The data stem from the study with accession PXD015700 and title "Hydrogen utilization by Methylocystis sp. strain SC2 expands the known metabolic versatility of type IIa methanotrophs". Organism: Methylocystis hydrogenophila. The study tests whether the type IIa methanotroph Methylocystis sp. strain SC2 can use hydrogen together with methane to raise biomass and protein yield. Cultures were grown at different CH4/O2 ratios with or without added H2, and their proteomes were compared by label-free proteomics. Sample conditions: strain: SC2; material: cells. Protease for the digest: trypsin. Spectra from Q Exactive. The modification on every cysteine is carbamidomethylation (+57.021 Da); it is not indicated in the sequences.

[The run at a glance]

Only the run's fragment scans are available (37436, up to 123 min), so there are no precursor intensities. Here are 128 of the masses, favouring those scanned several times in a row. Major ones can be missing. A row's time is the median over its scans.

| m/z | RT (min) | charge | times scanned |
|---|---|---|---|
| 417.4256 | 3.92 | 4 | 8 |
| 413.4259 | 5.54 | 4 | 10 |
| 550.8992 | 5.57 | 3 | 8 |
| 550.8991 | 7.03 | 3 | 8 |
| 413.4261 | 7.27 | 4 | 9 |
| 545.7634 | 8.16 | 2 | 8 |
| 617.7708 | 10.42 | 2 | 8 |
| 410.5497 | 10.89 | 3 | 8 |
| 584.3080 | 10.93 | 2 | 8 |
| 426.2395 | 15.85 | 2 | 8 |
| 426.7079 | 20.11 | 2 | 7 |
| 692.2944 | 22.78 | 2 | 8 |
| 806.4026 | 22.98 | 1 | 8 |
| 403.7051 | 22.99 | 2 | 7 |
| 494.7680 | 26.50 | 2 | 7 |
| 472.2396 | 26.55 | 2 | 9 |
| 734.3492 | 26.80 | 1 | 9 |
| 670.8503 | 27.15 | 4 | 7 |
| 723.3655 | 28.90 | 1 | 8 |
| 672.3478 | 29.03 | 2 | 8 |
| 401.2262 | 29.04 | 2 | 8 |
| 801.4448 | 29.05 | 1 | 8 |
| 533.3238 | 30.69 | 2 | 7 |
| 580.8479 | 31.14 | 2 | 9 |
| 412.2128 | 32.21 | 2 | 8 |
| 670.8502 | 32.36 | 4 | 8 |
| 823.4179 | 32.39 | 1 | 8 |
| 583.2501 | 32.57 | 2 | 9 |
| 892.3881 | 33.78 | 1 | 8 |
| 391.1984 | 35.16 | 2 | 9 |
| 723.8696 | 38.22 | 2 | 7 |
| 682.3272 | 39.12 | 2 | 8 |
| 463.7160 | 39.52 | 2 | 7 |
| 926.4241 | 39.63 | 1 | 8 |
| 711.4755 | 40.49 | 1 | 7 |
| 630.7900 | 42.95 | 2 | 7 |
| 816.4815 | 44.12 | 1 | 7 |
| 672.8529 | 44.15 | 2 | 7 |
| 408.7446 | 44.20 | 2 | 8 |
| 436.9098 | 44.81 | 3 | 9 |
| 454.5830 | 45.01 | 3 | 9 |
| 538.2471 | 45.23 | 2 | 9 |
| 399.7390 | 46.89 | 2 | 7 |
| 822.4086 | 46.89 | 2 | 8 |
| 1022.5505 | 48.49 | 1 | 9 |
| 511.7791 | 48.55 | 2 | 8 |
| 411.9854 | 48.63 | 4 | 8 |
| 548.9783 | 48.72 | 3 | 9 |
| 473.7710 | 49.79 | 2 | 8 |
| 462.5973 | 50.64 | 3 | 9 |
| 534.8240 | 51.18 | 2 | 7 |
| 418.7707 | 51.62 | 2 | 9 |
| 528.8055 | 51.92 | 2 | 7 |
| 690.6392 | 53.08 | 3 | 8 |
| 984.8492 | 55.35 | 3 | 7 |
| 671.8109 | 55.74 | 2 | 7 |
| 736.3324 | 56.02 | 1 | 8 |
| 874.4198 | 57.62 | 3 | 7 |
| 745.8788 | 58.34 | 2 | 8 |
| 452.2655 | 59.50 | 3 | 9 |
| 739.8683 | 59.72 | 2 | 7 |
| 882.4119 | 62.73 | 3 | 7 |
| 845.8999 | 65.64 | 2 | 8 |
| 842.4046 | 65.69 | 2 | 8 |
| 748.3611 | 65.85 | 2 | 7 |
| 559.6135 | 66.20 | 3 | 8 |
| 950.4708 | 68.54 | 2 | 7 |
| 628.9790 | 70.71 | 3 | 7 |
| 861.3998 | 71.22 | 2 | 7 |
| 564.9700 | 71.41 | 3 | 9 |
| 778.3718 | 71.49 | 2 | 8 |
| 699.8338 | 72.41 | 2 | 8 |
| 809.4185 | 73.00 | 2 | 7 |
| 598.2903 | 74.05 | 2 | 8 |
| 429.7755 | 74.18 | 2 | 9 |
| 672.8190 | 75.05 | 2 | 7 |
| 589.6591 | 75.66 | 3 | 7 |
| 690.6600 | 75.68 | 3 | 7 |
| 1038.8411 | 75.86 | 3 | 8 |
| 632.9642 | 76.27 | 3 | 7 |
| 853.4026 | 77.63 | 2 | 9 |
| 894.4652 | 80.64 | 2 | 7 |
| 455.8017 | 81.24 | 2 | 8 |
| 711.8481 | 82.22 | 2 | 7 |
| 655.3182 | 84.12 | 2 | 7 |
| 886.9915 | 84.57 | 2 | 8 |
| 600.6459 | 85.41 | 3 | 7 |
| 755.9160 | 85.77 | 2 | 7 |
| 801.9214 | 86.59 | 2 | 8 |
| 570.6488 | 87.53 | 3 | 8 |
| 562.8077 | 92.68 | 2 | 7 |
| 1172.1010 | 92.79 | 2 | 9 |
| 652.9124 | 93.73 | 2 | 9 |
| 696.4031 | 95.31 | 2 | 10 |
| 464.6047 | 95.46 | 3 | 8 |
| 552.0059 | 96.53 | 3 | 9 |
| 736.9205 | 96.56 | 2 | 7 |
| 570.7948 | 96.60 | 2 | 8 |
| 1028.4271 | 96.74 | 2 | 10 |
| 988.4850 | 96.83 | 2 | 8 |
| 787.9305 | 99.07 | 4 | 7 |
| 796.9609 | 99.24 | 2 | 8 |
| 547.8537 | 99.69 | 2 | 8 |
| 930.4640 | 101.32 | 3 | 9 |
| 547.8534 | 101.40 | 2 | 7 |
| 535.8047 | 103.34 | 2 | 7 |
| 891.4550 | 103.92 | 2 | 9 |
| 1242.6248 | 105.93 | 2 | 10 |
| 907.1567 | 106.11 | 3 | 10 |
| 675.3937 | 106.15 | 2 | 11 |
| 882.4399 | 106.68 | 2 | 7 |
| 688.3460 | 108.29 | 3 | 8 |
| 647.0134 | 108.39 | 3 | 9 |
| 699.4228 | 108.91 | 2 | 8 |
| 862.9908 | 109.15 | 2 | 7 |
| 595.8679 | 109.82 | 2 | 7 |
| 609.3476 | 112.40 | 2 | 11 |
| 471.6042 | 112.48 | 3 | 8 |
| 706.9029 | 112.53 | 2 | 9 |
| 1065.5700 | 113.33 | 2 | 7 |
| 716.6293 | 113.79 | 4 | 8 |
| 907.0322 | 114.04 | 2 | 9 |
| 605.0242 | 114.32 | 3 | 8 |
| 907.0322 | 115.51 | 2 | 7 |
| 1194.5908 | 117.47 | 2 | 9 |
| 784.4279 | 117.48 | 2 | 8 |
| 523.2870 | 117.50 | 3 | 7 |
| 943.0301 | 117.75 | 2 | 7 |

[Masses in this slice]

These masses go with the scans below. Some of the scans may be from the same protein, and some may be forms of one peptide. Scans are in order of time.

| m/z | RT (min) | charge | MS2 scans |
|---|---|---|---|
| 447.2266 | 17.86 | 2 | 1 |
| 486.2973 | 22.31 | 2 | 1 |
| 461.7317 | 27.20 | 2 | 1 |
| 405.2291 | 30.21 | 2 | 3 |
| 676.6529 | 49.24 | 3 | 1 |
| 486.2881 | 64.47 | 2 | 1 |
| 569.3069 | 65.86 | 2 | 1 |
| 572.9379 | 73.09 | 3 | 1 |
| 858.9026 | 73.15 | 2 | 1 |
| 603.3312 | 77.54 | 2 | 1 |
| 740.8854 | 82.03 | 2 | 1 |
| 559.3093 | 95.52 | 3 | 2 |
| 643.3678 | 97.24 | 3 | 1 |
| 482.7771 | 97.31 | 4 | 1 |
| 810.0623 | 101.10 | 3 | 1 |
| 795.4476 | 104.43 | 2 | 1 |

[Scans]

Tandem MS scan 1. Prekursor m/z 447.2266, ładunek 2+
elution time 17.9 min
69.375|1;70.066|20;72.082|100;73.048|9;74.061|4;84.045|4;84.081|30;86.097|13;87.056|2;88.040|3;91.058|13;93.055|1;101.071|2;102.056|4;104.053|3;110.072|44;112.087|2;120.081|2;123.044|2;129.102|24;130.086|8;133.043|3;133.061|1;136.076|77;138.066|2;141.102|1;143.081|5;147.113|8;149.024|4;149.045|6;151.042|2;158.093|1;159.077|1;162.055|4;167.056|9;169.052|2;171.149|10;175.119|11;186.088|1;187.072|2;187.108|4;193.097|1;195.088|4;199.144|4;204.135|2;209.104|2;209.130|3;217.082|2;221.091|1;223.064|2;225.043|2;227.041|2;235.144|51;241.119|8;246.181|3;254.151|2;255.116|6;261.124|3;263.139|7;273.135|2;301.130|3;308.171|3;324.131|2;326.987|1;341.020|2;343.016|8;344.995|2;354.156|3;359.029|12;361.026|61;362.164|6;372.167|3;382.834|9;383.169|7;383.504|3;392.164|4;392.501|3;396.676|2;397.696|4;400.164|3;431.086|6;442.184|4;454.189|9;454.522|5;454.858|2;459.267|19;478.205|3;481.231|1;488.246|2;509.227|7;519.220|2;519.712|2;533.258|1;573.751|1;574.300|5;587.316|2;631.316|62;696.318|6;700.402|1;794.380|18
Labelled peaks:
y1	175.119
y4	459.267
y5	574.300
y6	631.316
y7	794.380
y7^2+	397.696
b2	263.139
y1-NH3	158.093
a2	235.144
int. GQ	186.088
int. YG-CO	193.097
int. YG	221.091
imm(V)	72.082
imm(Q-NH3)	84.045
imm(D)	88.040
imm(Q)	101.071
imm(R-NH3)	112.087
imm(Y)	136.076
Top candidate: VYGDGQVR
Confidence in the match: 0.95
From: Gamma-glutamyl phosphate reductase (proA, A0A3G8M9T9, Methylocystis rosea)
Probable co-eluting peptide: GHLVPSER, 2+, precursor 447.74. Ions: b2 195.088, b3 308.171, y4 488.246, y5 587.316, y6 700.402

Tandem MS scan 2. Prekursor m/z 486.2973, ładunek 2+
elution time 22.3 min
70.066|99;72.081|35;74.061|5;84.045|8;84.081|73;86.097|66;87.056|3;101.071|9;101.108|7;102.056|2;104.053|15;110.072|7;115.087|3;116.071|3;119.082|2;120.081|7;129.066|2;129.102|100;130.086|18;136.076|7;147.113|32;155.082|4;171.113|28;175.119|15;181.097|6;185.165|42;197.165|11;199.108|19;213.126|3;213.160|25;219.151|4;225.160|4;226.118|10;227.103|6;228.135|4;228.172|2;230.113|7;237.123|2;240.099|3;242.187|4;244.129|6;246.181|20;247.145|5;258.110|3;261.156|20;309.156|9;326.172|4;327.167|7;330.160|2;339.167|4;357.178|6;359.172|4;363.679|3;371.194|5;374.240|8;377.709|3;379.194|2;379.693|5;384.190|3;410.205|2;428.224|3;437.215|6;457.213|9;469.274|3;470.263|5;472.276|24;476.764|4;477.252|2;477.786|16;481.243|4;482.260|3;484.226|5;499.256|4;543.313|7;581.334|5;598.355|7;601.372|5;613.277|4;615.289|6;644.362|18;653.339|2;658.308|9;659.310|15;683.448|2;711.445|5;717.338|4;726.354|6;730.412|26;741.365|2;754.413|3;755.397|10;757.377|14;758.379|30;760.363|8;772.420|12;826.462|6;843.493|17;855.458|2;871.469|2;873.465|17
Labelled peaks:
y1	147.113
y2	261.156
y3	374.240
y5	601.372
y6	730.412
y7	843.493
b2	242.187
b5	598.355
b6	711.445
y1-H2O	129.102
y1-NH3	130.086
y2-NH3	244.129
y7-NH3	826.462
b2-NH3	225.160
b4-NH3	482.260
b5-NH3	581.334
a1	101.108
a6	683.448
prec-NH3^2+	477.786
int. EQV-H2O	339.167
int. EQV	357.178
int. IEQ	371.194
int. IEQV	470.263
imm(V)	72.081
imm(E-H2O)	84.045
imm(K-NH3)	84.081
imm(L/I)	86.097
imm(N)	87.056
imm(Q)	101.071
imm(E)	102.056
Top candidate: KIEQVLNK
Confidence in the match: 0.99
From: Alpha/beta hydrolase (EHO51_10990, A0A3G8M7Y7, Methylocystis rosea)

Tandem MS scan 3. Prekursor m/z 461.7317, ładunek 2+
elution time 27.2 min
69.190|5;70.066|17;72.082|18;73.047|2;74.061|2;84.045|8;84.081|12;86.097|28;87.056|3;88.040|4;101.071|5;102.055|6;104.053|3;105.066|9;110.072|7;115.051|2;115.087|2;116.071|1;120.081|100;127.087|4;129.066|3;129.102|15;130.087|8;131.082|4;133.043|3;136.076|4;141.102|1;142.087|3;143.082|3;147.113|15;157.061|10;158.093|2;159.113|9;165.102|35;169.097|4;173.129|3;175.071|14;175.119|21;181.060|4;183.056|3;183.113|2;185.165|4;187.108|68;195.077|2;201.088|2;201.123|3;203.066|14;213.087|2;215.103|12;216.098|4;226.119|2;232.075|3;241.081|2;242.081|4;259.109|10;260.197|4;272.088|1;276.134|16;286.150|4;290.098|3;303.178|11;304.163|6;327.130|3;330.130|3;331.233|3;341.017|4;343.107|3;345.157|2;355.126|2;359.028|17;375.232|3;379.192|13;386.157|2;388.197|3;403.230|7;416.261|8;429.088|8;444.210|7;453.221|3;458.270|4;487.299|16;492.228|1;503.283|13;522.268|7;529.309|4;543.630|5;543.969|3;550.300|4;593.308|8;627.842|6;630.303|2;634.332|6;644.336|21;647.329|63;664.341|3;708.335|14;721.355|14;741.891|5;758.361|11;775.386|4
Labelled peaks:
y1	175.119
y2	303.178
y3	416.261
y4	487.299
y5	647.329
y6	775.386
y6^2+	388.197
b2	276.134
y1-NH3	158.093
y2-NH3	286.150
y5-NH3	630.303
y6-NH3	758.361
b2-NH3	259.109
prec-NH3^2+	453.221
int. CAI	345.157
imm(Q-NH3)	84.045
imm(L/I)	86.097
imm(Q)	101.071
imm(F)	120.081
imm(C(cam))	133.043
Top candidate: FQCAIQR
Confidence in the match: 0.99
From: Alpha/beta hydrolase (EHO51_10990, A0A3G8M7Y7, Methylocystis rosea)

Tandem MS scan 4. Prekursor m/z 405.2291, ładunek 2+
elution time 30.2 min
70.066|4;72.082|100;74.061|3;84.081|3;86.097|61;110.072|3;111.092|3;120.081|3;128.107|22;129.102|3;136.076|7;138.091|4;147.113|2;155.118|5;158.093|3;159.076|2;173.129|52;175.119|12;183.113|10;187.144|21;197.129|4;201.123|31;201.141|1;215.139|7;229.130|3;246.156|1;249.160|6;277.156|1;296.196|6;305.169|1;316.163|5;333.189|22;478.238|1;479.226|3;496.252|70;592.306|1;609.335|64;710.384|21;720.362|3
Labelled peaks:
y1	175.119
y2	246.156
y3	333.189
y4	496.252
y5	609.335
y5^2+	305.169
y6	710.384
b2	201.123
y1-NH3	158.093
y2-NH3	229.130
y3-NH3	316.163
y4-H2O	478.238
y4-NH3	479.226
y5-NH3	592.306
b2-H2O	183.113
b3-H2O	296.196
a2	173.129
int. SA	159.076
int. TI-CO	187.144
int. TI-H2O	197.129
int. TI	215.139
int. IY-CO	249.160
int. IY	277.156
imm(V)	72.082
imm(T)	74.061
imm(L/I)	86.097
imm(Y)	136.076
Top candidate: VTIYSAR
Confidence in the match: 0.90

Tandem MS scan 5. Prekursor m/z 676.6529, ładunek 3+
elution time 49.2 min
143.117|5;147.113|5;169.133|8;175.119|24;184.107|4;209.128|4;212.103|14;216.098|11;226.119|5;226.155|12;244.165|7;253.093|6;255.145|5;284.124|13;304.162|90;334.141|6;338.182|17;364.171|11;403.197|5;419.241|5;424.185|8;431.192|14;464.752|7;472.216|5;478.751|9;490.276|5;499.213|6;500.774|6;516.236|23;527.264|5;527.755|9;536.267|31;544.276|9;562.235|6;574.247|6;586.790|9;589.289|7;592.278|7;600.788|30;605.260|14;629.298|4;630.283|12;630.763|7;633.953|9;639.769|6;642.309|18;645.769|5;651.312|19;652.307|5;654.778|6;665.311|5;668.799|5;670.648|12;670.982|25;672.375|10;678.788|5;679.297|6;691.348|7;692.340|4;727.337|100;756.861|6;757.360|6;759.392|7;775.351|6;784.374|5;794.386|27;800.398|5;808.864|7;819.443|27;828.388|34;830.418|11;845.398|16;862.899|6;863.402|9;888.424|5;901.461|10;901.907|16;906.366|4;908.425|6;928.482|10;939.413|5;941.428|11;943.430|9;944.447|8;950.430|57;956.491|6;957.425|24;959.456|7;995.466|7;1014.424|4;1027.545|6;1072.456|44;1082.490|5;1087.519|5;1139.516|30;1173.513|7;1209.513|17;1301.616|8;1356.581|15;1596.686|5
Labelled peaks:
y1	175.119
y2	304.162
y4	516.236
y5	630.283
y6	727.337
y6^2+	364.171
y7	828.388
y8	957.425
y9	1072.456
y10	1209.513
y10^2+	605.260
y11	1356.581
y11^2+	678.788
y13^2+	808.864
y15^2+	901.907
y16^2+	950.430
y16^3+	633.953
b2	226.155
b6	672.375
b7	819.443
b8	956.491
b8^2+	478.751
b9^2+	536.267
b10^2+	600.788
b11	1301.616
b11^2+	651.312
b13^2+	756.861
b15^2+	862.899
y4-NH3	499.213
y8-H2O	939.413
y16-H2O^2+	941.428
b2-NH3	209.128
b9-H2O^2+	527.264
b9-NH3^2+	527.755
b10-NH3^2+	592.278
b11-H2O^2+	642.309
prec-H2O^3+	670.648
prec-NH3^3+	670.982
int. PN-CO	184.107
int. PN	212.103
int. HD	253.093
int. PGE	284.124
int. GEF	334.141
int. PNPD	424.185
int. PGEF	431.192
int. PGEFI	544.276
int. PGEFIF	691.348
b13^2+ M+1	757.360
b15^2+ M+1	863.402
Top candidate: KPGEFIFHDETPNPDER
Confidence in the match: 0.99
From: Alpha/beta hydrolase (EHO51_10990, A0A3G8M7Y7, Methylocystis rosea)

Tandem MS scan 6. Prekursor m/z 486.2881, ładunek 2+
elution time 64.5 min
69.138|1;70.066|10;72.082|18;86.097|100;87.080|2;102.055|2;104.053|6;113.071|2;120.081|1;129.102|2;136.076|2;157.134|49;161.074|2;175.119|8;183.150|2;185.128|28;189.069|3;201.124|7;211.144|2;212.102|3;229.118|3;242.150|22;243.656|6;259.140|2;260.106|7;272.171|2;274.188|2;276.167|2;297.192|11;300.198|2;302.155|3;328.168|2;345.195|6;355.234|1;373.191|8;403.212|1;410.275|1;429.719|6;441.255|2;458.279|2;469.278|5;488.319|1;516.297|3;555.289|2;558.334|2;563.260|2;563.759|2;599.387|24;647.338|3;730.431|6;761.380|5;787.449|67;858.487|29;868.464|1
Labelled peaks:
y1	175.119
y2	276.167
y4^2+	243.656
y5	599.387
y5^2+	300.198
y6	730.431
y7	787.449
y8	858.487
b2	185.128
b3	242.150
b4	373.191
y2-NH3	259.140
y4-NH3	469.278
a2	157.134
a4	345.195
int. GM-CO	161.074
int. GM	189.069
int. AGM	260.106
int. GML	302.155
imm(P)	70.066
imm(L/I)	86.097
imm(M)	104.053
Top candidate: LAGMLPITR
Confidence in the match: 0.99
From: a variant or close relative of Alpha/beta hydrolase (EHO51_10990, A0A3G8M7Y7, Methylocystis rosea)
Probable co-eluting peptide: IPNMLMPR, 2+, precursor 486.26. Ions: b2 211.144, y2 272.171, y3 403.212, y4 516.297, y5 647.338, y6 761.380

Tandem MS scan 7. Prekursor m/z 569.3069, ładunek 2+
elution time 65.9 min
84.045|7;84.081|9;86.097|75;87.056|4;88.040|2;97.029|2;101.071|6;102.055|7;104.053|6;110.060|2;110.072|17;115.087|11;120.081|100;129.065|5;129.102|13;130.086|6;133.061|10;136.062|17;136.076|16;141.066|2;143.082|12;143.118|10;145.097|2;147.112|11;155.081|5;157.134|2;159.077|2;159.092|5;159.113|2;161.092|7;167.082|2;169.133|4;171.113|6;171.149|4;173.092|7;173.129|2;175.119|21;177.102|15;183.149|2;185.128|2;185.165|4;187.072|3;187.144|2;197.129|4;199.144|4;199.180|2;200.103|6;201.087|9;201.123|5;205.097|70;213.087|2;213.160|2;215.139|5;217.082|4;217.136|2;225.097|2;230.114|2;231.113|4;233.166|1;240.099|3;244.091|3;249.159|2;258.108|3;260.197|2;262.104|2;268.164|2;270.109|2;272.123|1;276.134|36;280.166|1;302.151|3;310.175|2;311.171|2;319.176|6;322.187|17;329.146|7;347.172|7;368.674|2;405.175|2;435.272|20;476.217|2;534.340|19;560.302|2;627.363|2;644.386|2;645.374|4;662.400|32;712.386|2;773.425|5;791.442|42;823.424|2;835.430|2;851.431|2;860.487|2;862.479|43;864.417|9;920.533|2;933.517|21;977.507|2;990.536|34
Labelled peaks: -
Top candidate: no confident match

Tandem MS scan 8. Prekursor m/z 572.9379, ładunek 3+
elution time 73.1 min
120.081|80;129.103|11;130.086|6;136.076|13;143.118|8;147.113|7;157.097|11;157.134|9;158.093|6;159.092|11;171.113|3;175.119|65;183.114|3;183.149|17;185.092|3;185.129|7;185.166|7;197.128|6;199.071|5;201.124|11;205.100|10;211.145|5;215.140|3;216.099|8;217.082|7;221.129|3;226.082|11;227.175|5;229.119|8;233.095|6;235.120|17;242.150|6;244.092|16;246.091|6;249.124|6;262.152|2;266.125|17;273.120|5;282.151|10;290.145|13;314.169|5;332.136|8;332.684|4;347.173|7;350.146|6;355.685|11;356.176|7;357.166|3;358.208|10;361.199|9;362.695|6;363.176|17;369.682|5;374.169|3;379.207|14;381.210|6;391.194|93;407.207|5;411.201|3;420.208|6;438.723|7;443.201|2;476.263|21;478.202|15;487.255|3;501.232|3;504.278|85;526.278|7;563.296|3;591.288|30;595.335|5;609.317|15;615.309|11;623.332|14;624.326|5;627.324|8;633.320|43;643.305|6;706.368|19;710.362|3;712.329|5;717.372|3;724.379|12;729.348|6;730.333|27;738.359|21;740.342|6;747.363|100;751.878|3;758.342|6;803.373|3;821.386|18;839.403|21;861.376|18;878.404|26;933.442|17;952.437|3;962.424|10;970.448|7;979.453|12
Labelled peaks:
y1	175.119
y2	290.145
y3	391.194
y4	504.278
y5	633.320
y6	747.363
y7	878.404
y8	979.453
b3	350.146
b4	478.202
b5	591.288
b6	738.359
b6^2+	369.682
b7	839.403
b7^2+	420.208
b8	970.448
y1-NH3	158.093
y2-NH3	273.120
y3-NH3	374.169
y4-NH3	487.255
y5-H2O	615.309
y6-H2O	729.348
y6-NH3	730.333
y7-NH3	861.376
y8-NH3	962.424
b3-H2O	332.136
b7-H2O^2+	411.201
b8-H2O	952.437
a2	185.092
a5	563.296
a6	710.362
int. LT-H2O	197.128
int. TD-H2O	199.071
int. TM-CO	205.100
int. LT	215.140
int. NE-CO	216.099
int. TD	217.082
int. FT-CO	221.129
int. NE-H2O	226.082
int. TM	233.095
int. PH	235.120
int. QL	242.150
int. NE	244.092
int. MN	246.091
int. FT	249.124
int. HQ	266.125
int. PHQ	363.176
int. HQL	379.207
int. PHQL	476.263
int. HQLF	526.278
int. PHQLF	623.332
int. PHQLFT	724.379
imm(F)	120.081
Top candidate: DPHQLFTMNELTDR
Confidence in the match: 0.99
From: Alpha/beta hydrolase (EHO51_10990, A0A3G8M7Y7, Methylocystis rosea)

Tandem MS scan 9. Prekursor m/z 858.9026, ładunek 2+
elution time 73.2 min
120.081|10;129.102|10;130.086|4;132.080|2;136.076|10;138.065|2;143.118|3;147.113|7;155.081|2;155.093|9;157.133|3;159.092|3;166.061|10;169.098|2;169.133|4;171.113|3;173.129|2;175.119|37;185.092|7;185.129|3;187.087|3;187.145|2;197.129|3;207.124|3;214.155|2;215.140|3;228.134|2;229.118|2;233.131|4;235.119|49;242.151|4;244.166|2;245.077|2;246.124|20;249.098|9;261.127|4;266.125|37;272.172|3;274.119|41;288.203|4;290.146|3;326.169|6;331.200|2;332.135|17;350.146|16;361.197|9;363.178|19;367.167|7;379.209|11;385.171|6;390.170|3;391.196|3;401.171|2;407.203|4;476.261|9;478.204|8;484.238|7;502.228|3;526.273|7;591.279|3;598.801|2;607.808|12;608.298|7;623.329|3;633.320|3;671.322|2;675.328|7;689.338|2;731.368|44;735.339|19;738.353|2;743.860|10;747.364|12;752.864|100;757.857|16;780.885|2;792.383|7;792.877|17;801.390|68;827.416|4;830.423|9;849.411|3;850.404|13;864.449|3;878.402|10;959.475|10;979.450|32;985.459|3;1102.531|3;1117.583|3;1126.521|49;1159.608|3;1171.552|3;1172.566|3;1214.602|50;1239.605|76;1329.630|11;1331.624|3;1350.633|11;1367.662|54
The same neutral mass as scan 8, at another charge and at about the same time. Recurring here: that scan's b6, y1, y2, y3, y5, y6, y7 and y8.
Labelled peaks:
y1	175.119
y2	290.146
y3	391.196
y5	633.320
y6	747.364
y7	878.402
y8	979.450
y9	1126.521
y10	1239.605
y11	1367.662
y12^2+	752.864
y13^2+	801.390
b3	350.146
b4	478.204
b6	738.353
y11-NH3	1350.633
y11-H2O^2+	675.328
y12-H2O^2+	743.860
y13-H2O^2+	792.383
y13-NH3^2+	792.877
b3-H2O	332.135
a2	185.092
int. LT-CO	187.145
int. LT-H2O	197.129
int. PH-CO	207.124
int. QL-CO	214.155
int. LT	215.140
int. PH	235.119
int. QL	242.151
int. HQ	266.125
int. PHQ	363.178
int. HQL	379.209
int. PHQL	476.261
int. HQLF	526.273
int. PHQLF	623.329
imm(F)	120.081
Top candidate: DPHQLFTMNELTDR
Confidence in the match: 0.99
From: Alpha/beta hydrolase (EHO51_10990, A0A3G8M7Y7, Methylocystis rosea)

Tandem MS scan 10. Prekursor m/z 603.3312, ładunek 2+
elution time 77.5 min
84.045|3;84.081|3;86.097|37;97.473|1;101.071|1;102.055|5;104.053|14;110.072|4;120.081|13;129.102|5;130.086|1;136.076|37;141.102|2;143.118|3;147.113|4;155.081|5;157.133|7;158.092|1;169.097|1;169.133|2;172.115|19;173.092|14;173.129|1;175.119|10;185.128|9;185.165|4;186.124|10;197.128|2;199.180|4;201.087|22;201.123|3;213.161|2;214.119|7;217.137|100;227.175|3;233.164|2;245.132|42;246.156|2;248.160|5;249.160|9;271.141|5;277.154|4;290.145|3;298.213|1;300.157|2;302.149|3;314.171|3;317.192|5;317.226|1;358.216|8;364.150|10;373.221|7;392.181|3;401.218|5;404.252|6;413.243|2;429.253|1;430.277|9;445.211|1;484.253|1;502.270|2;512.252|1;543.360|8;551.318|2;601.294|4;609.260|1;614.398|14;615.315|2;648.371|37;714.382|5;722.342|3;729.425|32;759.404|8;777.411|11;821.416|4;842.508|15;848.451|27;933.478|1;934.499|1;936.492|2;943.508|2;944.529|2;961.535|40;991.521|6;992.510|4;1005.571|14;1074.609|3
Labelled peaks:
y1	175.119
y2	246.156
y3	317.192
y4	430.277
y5	543.360
y6	614.398
y7	729.425
y8	842.508
y9	1005.571
b2	201.087
b3	364.150
y1-NH3	158.092
a2	173.092
int. AII	298.213
int. LDA	300.157
int. YLD	392.181
imm(E-H2O)	84.045
imm(L/I)	86.097
imm(E)	102.055
imm(Y)	136.076
Top candidate: AEYLDAIIAAR
Confidence in the match: 0.99
From: Gamma-glutamyl phosphate reductase (proA, A0A3G8M9T9, Methylocystis rosea)

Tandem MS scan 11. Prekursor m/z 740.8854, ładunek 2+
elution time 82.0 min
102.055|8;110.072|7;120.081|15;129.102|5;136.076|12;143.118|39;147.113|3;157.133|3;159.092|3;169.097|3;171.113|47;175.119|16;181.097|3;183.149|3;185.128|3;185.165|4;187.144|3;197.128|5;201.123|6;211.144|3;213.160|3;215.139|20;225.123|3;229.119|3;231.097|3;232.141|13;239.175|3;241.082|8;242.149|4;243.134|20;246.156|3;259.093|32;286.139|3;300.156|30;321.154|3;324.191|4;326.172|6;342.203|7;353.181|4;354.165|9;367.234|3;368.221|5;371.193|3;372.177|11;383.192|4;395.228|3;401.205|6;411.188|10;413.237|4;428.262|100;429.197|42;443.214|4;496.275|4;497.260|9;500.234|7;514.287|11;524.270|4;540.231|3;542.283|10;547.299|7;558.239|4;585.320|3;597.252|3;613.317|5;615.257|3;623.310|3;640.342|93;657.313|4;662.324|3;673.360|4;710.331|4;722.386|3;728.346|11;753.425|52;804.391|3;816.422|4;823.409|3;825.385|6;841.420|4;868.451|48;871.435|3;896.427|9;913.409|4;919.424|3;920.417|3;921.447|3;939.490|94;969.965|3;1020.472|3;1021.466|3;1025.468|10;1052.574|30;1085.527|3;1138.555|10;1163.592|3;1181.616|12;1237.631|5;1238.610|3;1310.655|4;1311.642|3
Labelled peaks:
y1	175.119
y2	232.141
y4	428.262
y6	640.342
y7	753.425
y8	868.451
y9	939.490
y10	1052.574
y11	1181.616
y12	1310.655
b2	171.113
b3	300.156
b4	429.197
b5	542.283
b6	613.317
b7	728.346
y6-NH3	623.310
b4-H2O	411.188
b5-H2O	524.270
b7-H2O	710.331
a2	143.118
a4	401.205
a5	514.287
a6	585.320
int. IA-CO	157.133
int. LP-CO	183.149
int. IA	185.128
int. PV	197.128
int. DL-CO	201.123
int. LP	211.144
int. DL	229.119
int. EE-CO	231.097
int. EE-H2O	241.082
int. EE	259.093
int. DLP	326.172
int. LEE-H2O	354.165
int. LEE	372.177
int. IADL	413.237
int. EEIA	443.214
imm(E)	102.055
Top candidate: GLEEIADLPDPVGR
Confidence in the match: 0.99
From: Gamma-glutamyl phosphate reductase (proA, A0A3G8M9T9, Methylocystis rosea)
Probable co-eluting peptide: EIVLEAYDGFAPR, 2+, precursor 740.38. Ions: b2 243.134, b3 342.203, y5 547.299, y6 662.324, y7 825.385, y8 896.427, y9 1025.468, y10 1138.555

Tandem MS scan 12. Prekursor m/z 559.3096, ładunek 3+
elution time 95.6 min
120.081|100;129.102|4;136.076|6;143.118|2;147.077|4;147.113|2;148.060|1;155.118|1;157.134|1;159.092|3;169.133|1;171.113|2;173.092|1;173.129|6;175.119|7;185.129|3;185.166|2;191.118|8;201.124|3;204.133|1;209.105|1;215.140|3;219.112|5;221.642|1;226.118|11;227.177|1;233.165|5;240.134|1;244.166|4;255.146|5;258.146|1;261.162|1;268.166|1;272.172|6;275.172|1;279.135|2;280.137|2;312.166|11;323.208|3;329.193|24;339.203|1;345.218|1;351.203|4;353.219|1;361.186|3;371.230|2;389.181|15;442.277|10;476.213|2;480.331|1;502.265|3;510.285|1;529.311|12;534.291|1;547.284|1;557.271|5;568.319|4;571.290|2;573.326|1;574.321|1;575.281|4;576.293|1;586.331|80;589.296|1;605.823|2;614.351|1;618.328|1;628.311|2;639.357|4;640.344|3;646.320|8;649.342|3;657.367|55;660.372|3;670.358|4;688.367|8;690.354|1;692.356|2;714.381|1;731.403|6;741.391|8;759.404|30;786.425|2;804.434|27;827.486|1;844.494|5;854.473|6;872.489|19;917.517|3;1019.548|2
Labelled peaks: -
Top candidate: none found

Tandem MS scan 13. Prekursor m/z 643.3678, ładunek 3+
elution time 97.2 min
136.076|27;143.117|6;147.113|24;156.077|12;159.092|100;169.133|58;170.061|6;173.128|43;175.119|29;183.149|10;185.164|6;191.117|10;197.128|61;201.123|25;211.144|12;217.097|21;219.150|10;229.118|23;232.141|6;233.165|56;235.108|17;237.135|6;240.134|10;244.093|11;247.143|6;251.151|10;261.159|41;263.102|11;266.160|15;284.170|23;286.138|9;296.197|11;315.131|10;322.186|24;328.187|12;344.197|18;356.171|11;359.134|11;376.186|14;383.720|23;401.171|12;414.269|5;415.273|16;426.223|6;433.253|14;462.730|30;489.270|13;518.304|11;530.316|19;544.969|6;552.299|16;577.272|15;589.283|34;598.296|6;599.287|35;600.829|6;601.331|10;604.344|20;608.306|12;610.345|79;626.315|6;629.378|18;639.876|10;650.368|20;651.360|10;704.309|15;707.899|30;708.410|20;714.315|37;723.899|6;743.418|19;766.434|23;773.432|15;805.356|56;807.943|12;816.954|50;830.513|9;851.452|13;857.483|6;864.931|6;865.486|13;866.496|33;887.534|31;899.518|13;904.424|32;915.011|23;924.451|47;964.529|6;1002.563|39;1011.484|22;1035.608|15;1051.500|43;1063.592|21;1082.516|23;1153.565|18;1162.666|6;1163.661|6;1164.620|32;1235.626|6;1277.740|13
Labelled peaks:
y1	147.113
y2	284.170
y4	530.316
y5	629.378
y6	766.434
y6^2+	383.720
y7^2+	433.253
y9	1035.608
y9^2+	518.304
y11	1277.740
y12^2+	707.899
y13^2+	743.418
y14^2+	816.954
y14^3+	544.969
y15^2+	866.496
y16^2+	915.011
y16^3+	610.345
b2	197.128
b3	296.197
b6	651.360
b10	1063.592
b11	1162.666
b12^2+	650.368
b14^2+	773.432
y2-H2O	266.160
y14-H2O^2+	807.943
y15-H2O^2+	857.483
a2	169.133
int. AHL	322.186
int. PVF	344.197
int. FAH	356.171
b11 M+1	1163.661
Top candidate: VPVFAHLEGIVHVFVHK
Confidence in the match: 0.99
From: Gamma-glutamyl phosphate reductase (proA, A0A3G8M9T9, Methylocystis rosea)

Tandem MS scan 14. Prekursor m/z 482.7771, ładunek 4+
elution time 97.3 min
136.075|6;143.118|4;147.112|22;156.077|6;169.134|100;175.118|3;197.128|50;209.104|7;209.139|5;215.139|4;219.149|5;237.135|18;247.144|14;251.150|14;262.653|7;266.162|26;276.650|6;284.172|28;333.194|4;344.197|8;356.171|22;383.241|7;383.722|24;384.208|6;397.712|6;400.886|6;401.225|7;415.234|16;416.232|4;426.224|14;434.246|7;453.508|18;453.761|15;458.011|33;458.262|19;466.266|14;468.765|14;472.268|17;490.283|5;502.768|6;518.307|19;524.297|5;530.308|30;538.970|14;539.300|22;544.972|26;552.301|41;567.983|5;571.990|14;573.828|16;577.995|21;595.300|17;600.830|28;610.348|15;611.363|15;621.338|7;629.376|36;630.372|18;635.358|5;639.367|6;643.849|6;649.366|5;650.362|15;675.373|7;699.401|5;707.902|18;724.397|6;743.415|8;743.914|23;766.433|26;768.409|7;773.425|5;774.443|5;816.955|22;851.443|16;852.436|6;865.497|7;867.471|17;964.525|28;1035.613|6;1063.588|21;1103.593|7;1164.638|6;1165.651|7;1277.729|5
Same neutral mass as scan 13, at another charge and at about the same time. Recurring here: scan 13's y9, y9^2+, y11, y12^2+, y13^2+, y14^2+, y14^3+ and y16^3+.
Labelled peaks:
y1	147.112
y2	284.172
y3	383.241
y4	530.308
y5	629.376
y6	766.433
y6^2+	383.722
y7	865.497
y9	1035.613
y9^2+	518.307
y10	1164.638
y11	1277.729
y11^2+	639.367
y12^2+	707.902
y12^3+	472.268
y13^2+	743.415
y14^2+	816.955
y14^3+	544.972
y15^3+	577.995
y16^3+	610.348
y16^4+	458.011
b2	197.128
b10	1063.588
b12^2+	650.362
b14^2+	773.425
y2-H2O	266.162
y10-H2O^2+	573.828
y11-H2O^2+	630.372
a2	169.134
int. AH	209.104
int. VH-CO	209.139
int. VF-CO	219.149
int. VH	237.135
int. VF	247.144
int. HL	251.150
int. PVF	344.197
int. FAH	356.171
int. PVFA	415.234
y16^4+ M+1	458.262
y10 M+1	1165.651
Top candidate: VPVFAHLEGIVHVFVHK
Confidence in the match: 0.99
From: Gamma-glutamyl phosphate reductase (proA, A0A3G8M9T9, Methylocystis rosea)

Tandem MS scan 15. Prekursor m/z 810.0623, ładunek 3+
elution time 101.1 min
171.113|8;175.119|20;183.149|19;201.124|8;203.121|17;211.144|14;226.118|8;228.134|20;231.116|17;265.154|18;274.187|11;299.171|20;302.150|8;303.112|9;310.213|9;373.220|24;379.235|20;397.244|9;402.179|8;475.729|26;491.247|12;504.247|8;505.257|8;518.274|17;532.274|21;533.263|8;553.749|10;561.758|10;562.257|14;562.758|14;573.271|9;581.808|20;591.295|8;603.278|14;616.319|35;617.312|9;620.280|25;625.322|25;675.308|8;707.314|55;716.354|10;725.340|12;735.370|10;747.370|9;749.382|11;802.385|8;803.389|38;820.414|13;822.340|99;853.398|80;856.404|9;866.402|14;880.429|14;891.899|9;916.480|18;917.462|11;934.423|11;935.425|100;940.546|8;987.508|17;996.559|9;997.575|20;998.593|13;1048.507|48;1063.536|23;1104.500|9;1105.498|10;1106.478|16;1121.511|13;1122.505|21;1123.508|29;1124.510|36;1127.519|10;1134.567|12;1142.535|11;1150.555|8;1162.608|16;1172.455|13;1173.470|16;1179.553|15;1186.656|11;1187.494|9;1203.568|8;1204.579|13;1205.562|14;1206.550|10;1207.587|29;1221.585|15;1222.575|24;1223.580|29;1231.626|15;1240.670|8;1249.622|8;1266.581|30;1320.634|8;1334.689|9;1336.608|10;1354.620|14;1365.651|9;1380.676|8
Labelled peaks:
y1	175.119
y2	274.187
y5	620.280
y6	707.314
y7	822.340
y8	935.425
y9	1048.507
y11	1266.581
y12	1365.651
b3	303.112
b7	725.340
b8	853.398
b9^2+	475.729
b10	1063.536
b10^2+	532.274
b11	1162.608
b11^2+	581.808
b13	1380.676
int. PLV	310.213
Top candidate: ACAATHLQPLVAM[Oxidation]LIDSGCEVR
Confidence in the match: 0.99
From: Gamma-glutamyl phosphate reductase (proA, A0A3G8M9T9, Methylocystis rosea)

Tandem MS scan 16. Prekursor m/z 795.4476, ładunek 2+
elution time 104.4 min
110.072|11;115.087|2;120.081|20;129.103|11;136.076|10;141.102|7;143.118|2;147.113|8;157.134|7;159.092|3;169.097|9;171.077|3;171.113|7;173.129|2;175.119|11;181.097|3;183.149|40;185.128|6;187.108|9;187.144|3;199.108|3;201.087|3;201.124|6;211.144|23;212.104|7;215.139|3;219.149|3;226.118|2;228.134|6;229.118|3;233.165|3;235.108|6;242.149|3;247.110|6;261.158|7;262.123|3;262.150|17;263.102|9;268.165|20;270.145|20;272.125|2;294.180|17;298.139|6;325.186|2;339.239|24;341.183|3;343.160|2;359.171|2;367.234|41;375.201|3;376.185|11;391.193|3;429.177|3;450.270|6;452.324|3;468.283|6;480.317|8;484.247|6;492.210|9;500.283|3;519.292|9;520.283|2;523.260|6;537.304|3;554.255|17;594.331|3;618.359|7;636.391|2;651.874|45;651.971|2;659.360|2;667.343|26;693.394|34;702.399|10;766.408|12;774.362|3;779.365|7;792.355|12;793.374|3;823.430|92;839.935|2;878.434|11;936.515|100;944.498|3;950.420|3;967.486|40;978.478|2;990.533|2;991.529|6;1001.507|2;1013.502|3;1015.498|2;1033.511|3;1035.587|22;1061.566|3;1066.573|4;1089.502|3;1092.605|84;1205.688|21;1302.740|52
Labelled peaks:
y1	175.119
y2	262.150
y3	391.193
y4	554.255
y5	667.343
y6	766.408
y7	823.430
y8	936.515
y9	1035.587
y10	1092.605
y11	1205.688
y12	1302.740
y12^2+	651.874
y13^2+	702.399
b2	187.108
y13-H2O^2+	693.394
b2-H2O	169.097
b3-H2O	270.145
b6-H2O	537.304
int. LG-CO	143.118
int. LG	171.113
int. TP-H2O	181.097
int. PL-CO	183.149
int. TP	199.108
int. PL	211.144
int. PLG	268.165
int. PLGV	367.234
int. PLGVI	480.317
imm(Y)	136.076
Top candidate: VSTPLGVIGVIYESR
Confidence in the match: 0.99
From: Gamma-glutamyl phosphate reductase (proA, A0A3G8M9T9, Methylocystis rosea)

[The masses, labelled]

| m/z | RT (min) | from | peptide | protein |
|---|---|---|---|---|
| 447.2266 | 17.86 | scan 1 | VYGDGQVR | proA |
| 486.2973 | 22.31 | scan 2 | KIEQVLNK | Alpha/beta hydrolase (A0A3G8M7Y7) |
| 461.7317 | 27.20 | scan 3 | FQCAIQR | Alpha/beta hydrolase (A0A3G8M7Y7) |
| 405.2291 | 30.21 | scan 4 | VTIYSAR | - |
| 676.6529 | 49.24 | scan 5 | KPGEFIFHDETPNPDER | Alpha/beta hydrolase (A0A3G8M7Y7) |
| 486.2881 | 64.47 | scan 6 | LAGMLPITR | a variant or close relative of Alpha/beta hydrolase (A0A3G8M7Y7) |
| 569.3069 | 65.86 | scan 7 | unassigned | - |
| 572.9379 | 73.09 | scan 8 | DPHQLFTMNELTDR | Alpha/beta hydrolase (A0A3G8M7Y7) |
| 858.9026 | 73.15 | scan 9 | DPHQLFTMNELTDR | Alpha/beta hydrolase (A0A3G8M7Y7) |
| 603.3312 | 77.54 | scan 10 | AEYLDAIIAAR | proA |
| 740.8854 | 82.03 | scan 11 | GLEEIADLPDPVGR | proA |
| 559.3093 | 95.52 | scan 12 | unassigned | - |
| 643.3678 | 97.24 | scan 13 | VPVFAHLEGIVHVFVHK | proA |
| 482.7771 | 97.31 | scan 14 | VPVFAHLEGIVHVFVHK | proA |
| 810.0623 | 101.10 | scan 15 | ACAATHLQPLVAM[Oxidation]LIDSGCEVR | proA |
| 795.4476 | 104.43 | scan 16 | VSTPLGVIGVIYESR | proA |

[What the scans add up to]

- Scans 1, 10, 11, 13, 14, 15 and 16: 6 peptides of Gamma-glutamyl phosphate reductase (proA, A0A3G8M9T9, Methylocystis rosea). These scans cover residues 82-95, 111-125, 219-235, 268-289, 311-321 and 409-416 of its 417 residues.
- Scans 2, 3, 5, 6, 8 and 9: 5 peptides of Alpha/beta hydrolase (EHO51_10990, A0A3G8M7Y7, Methylocystis rosea) or of its close relatives.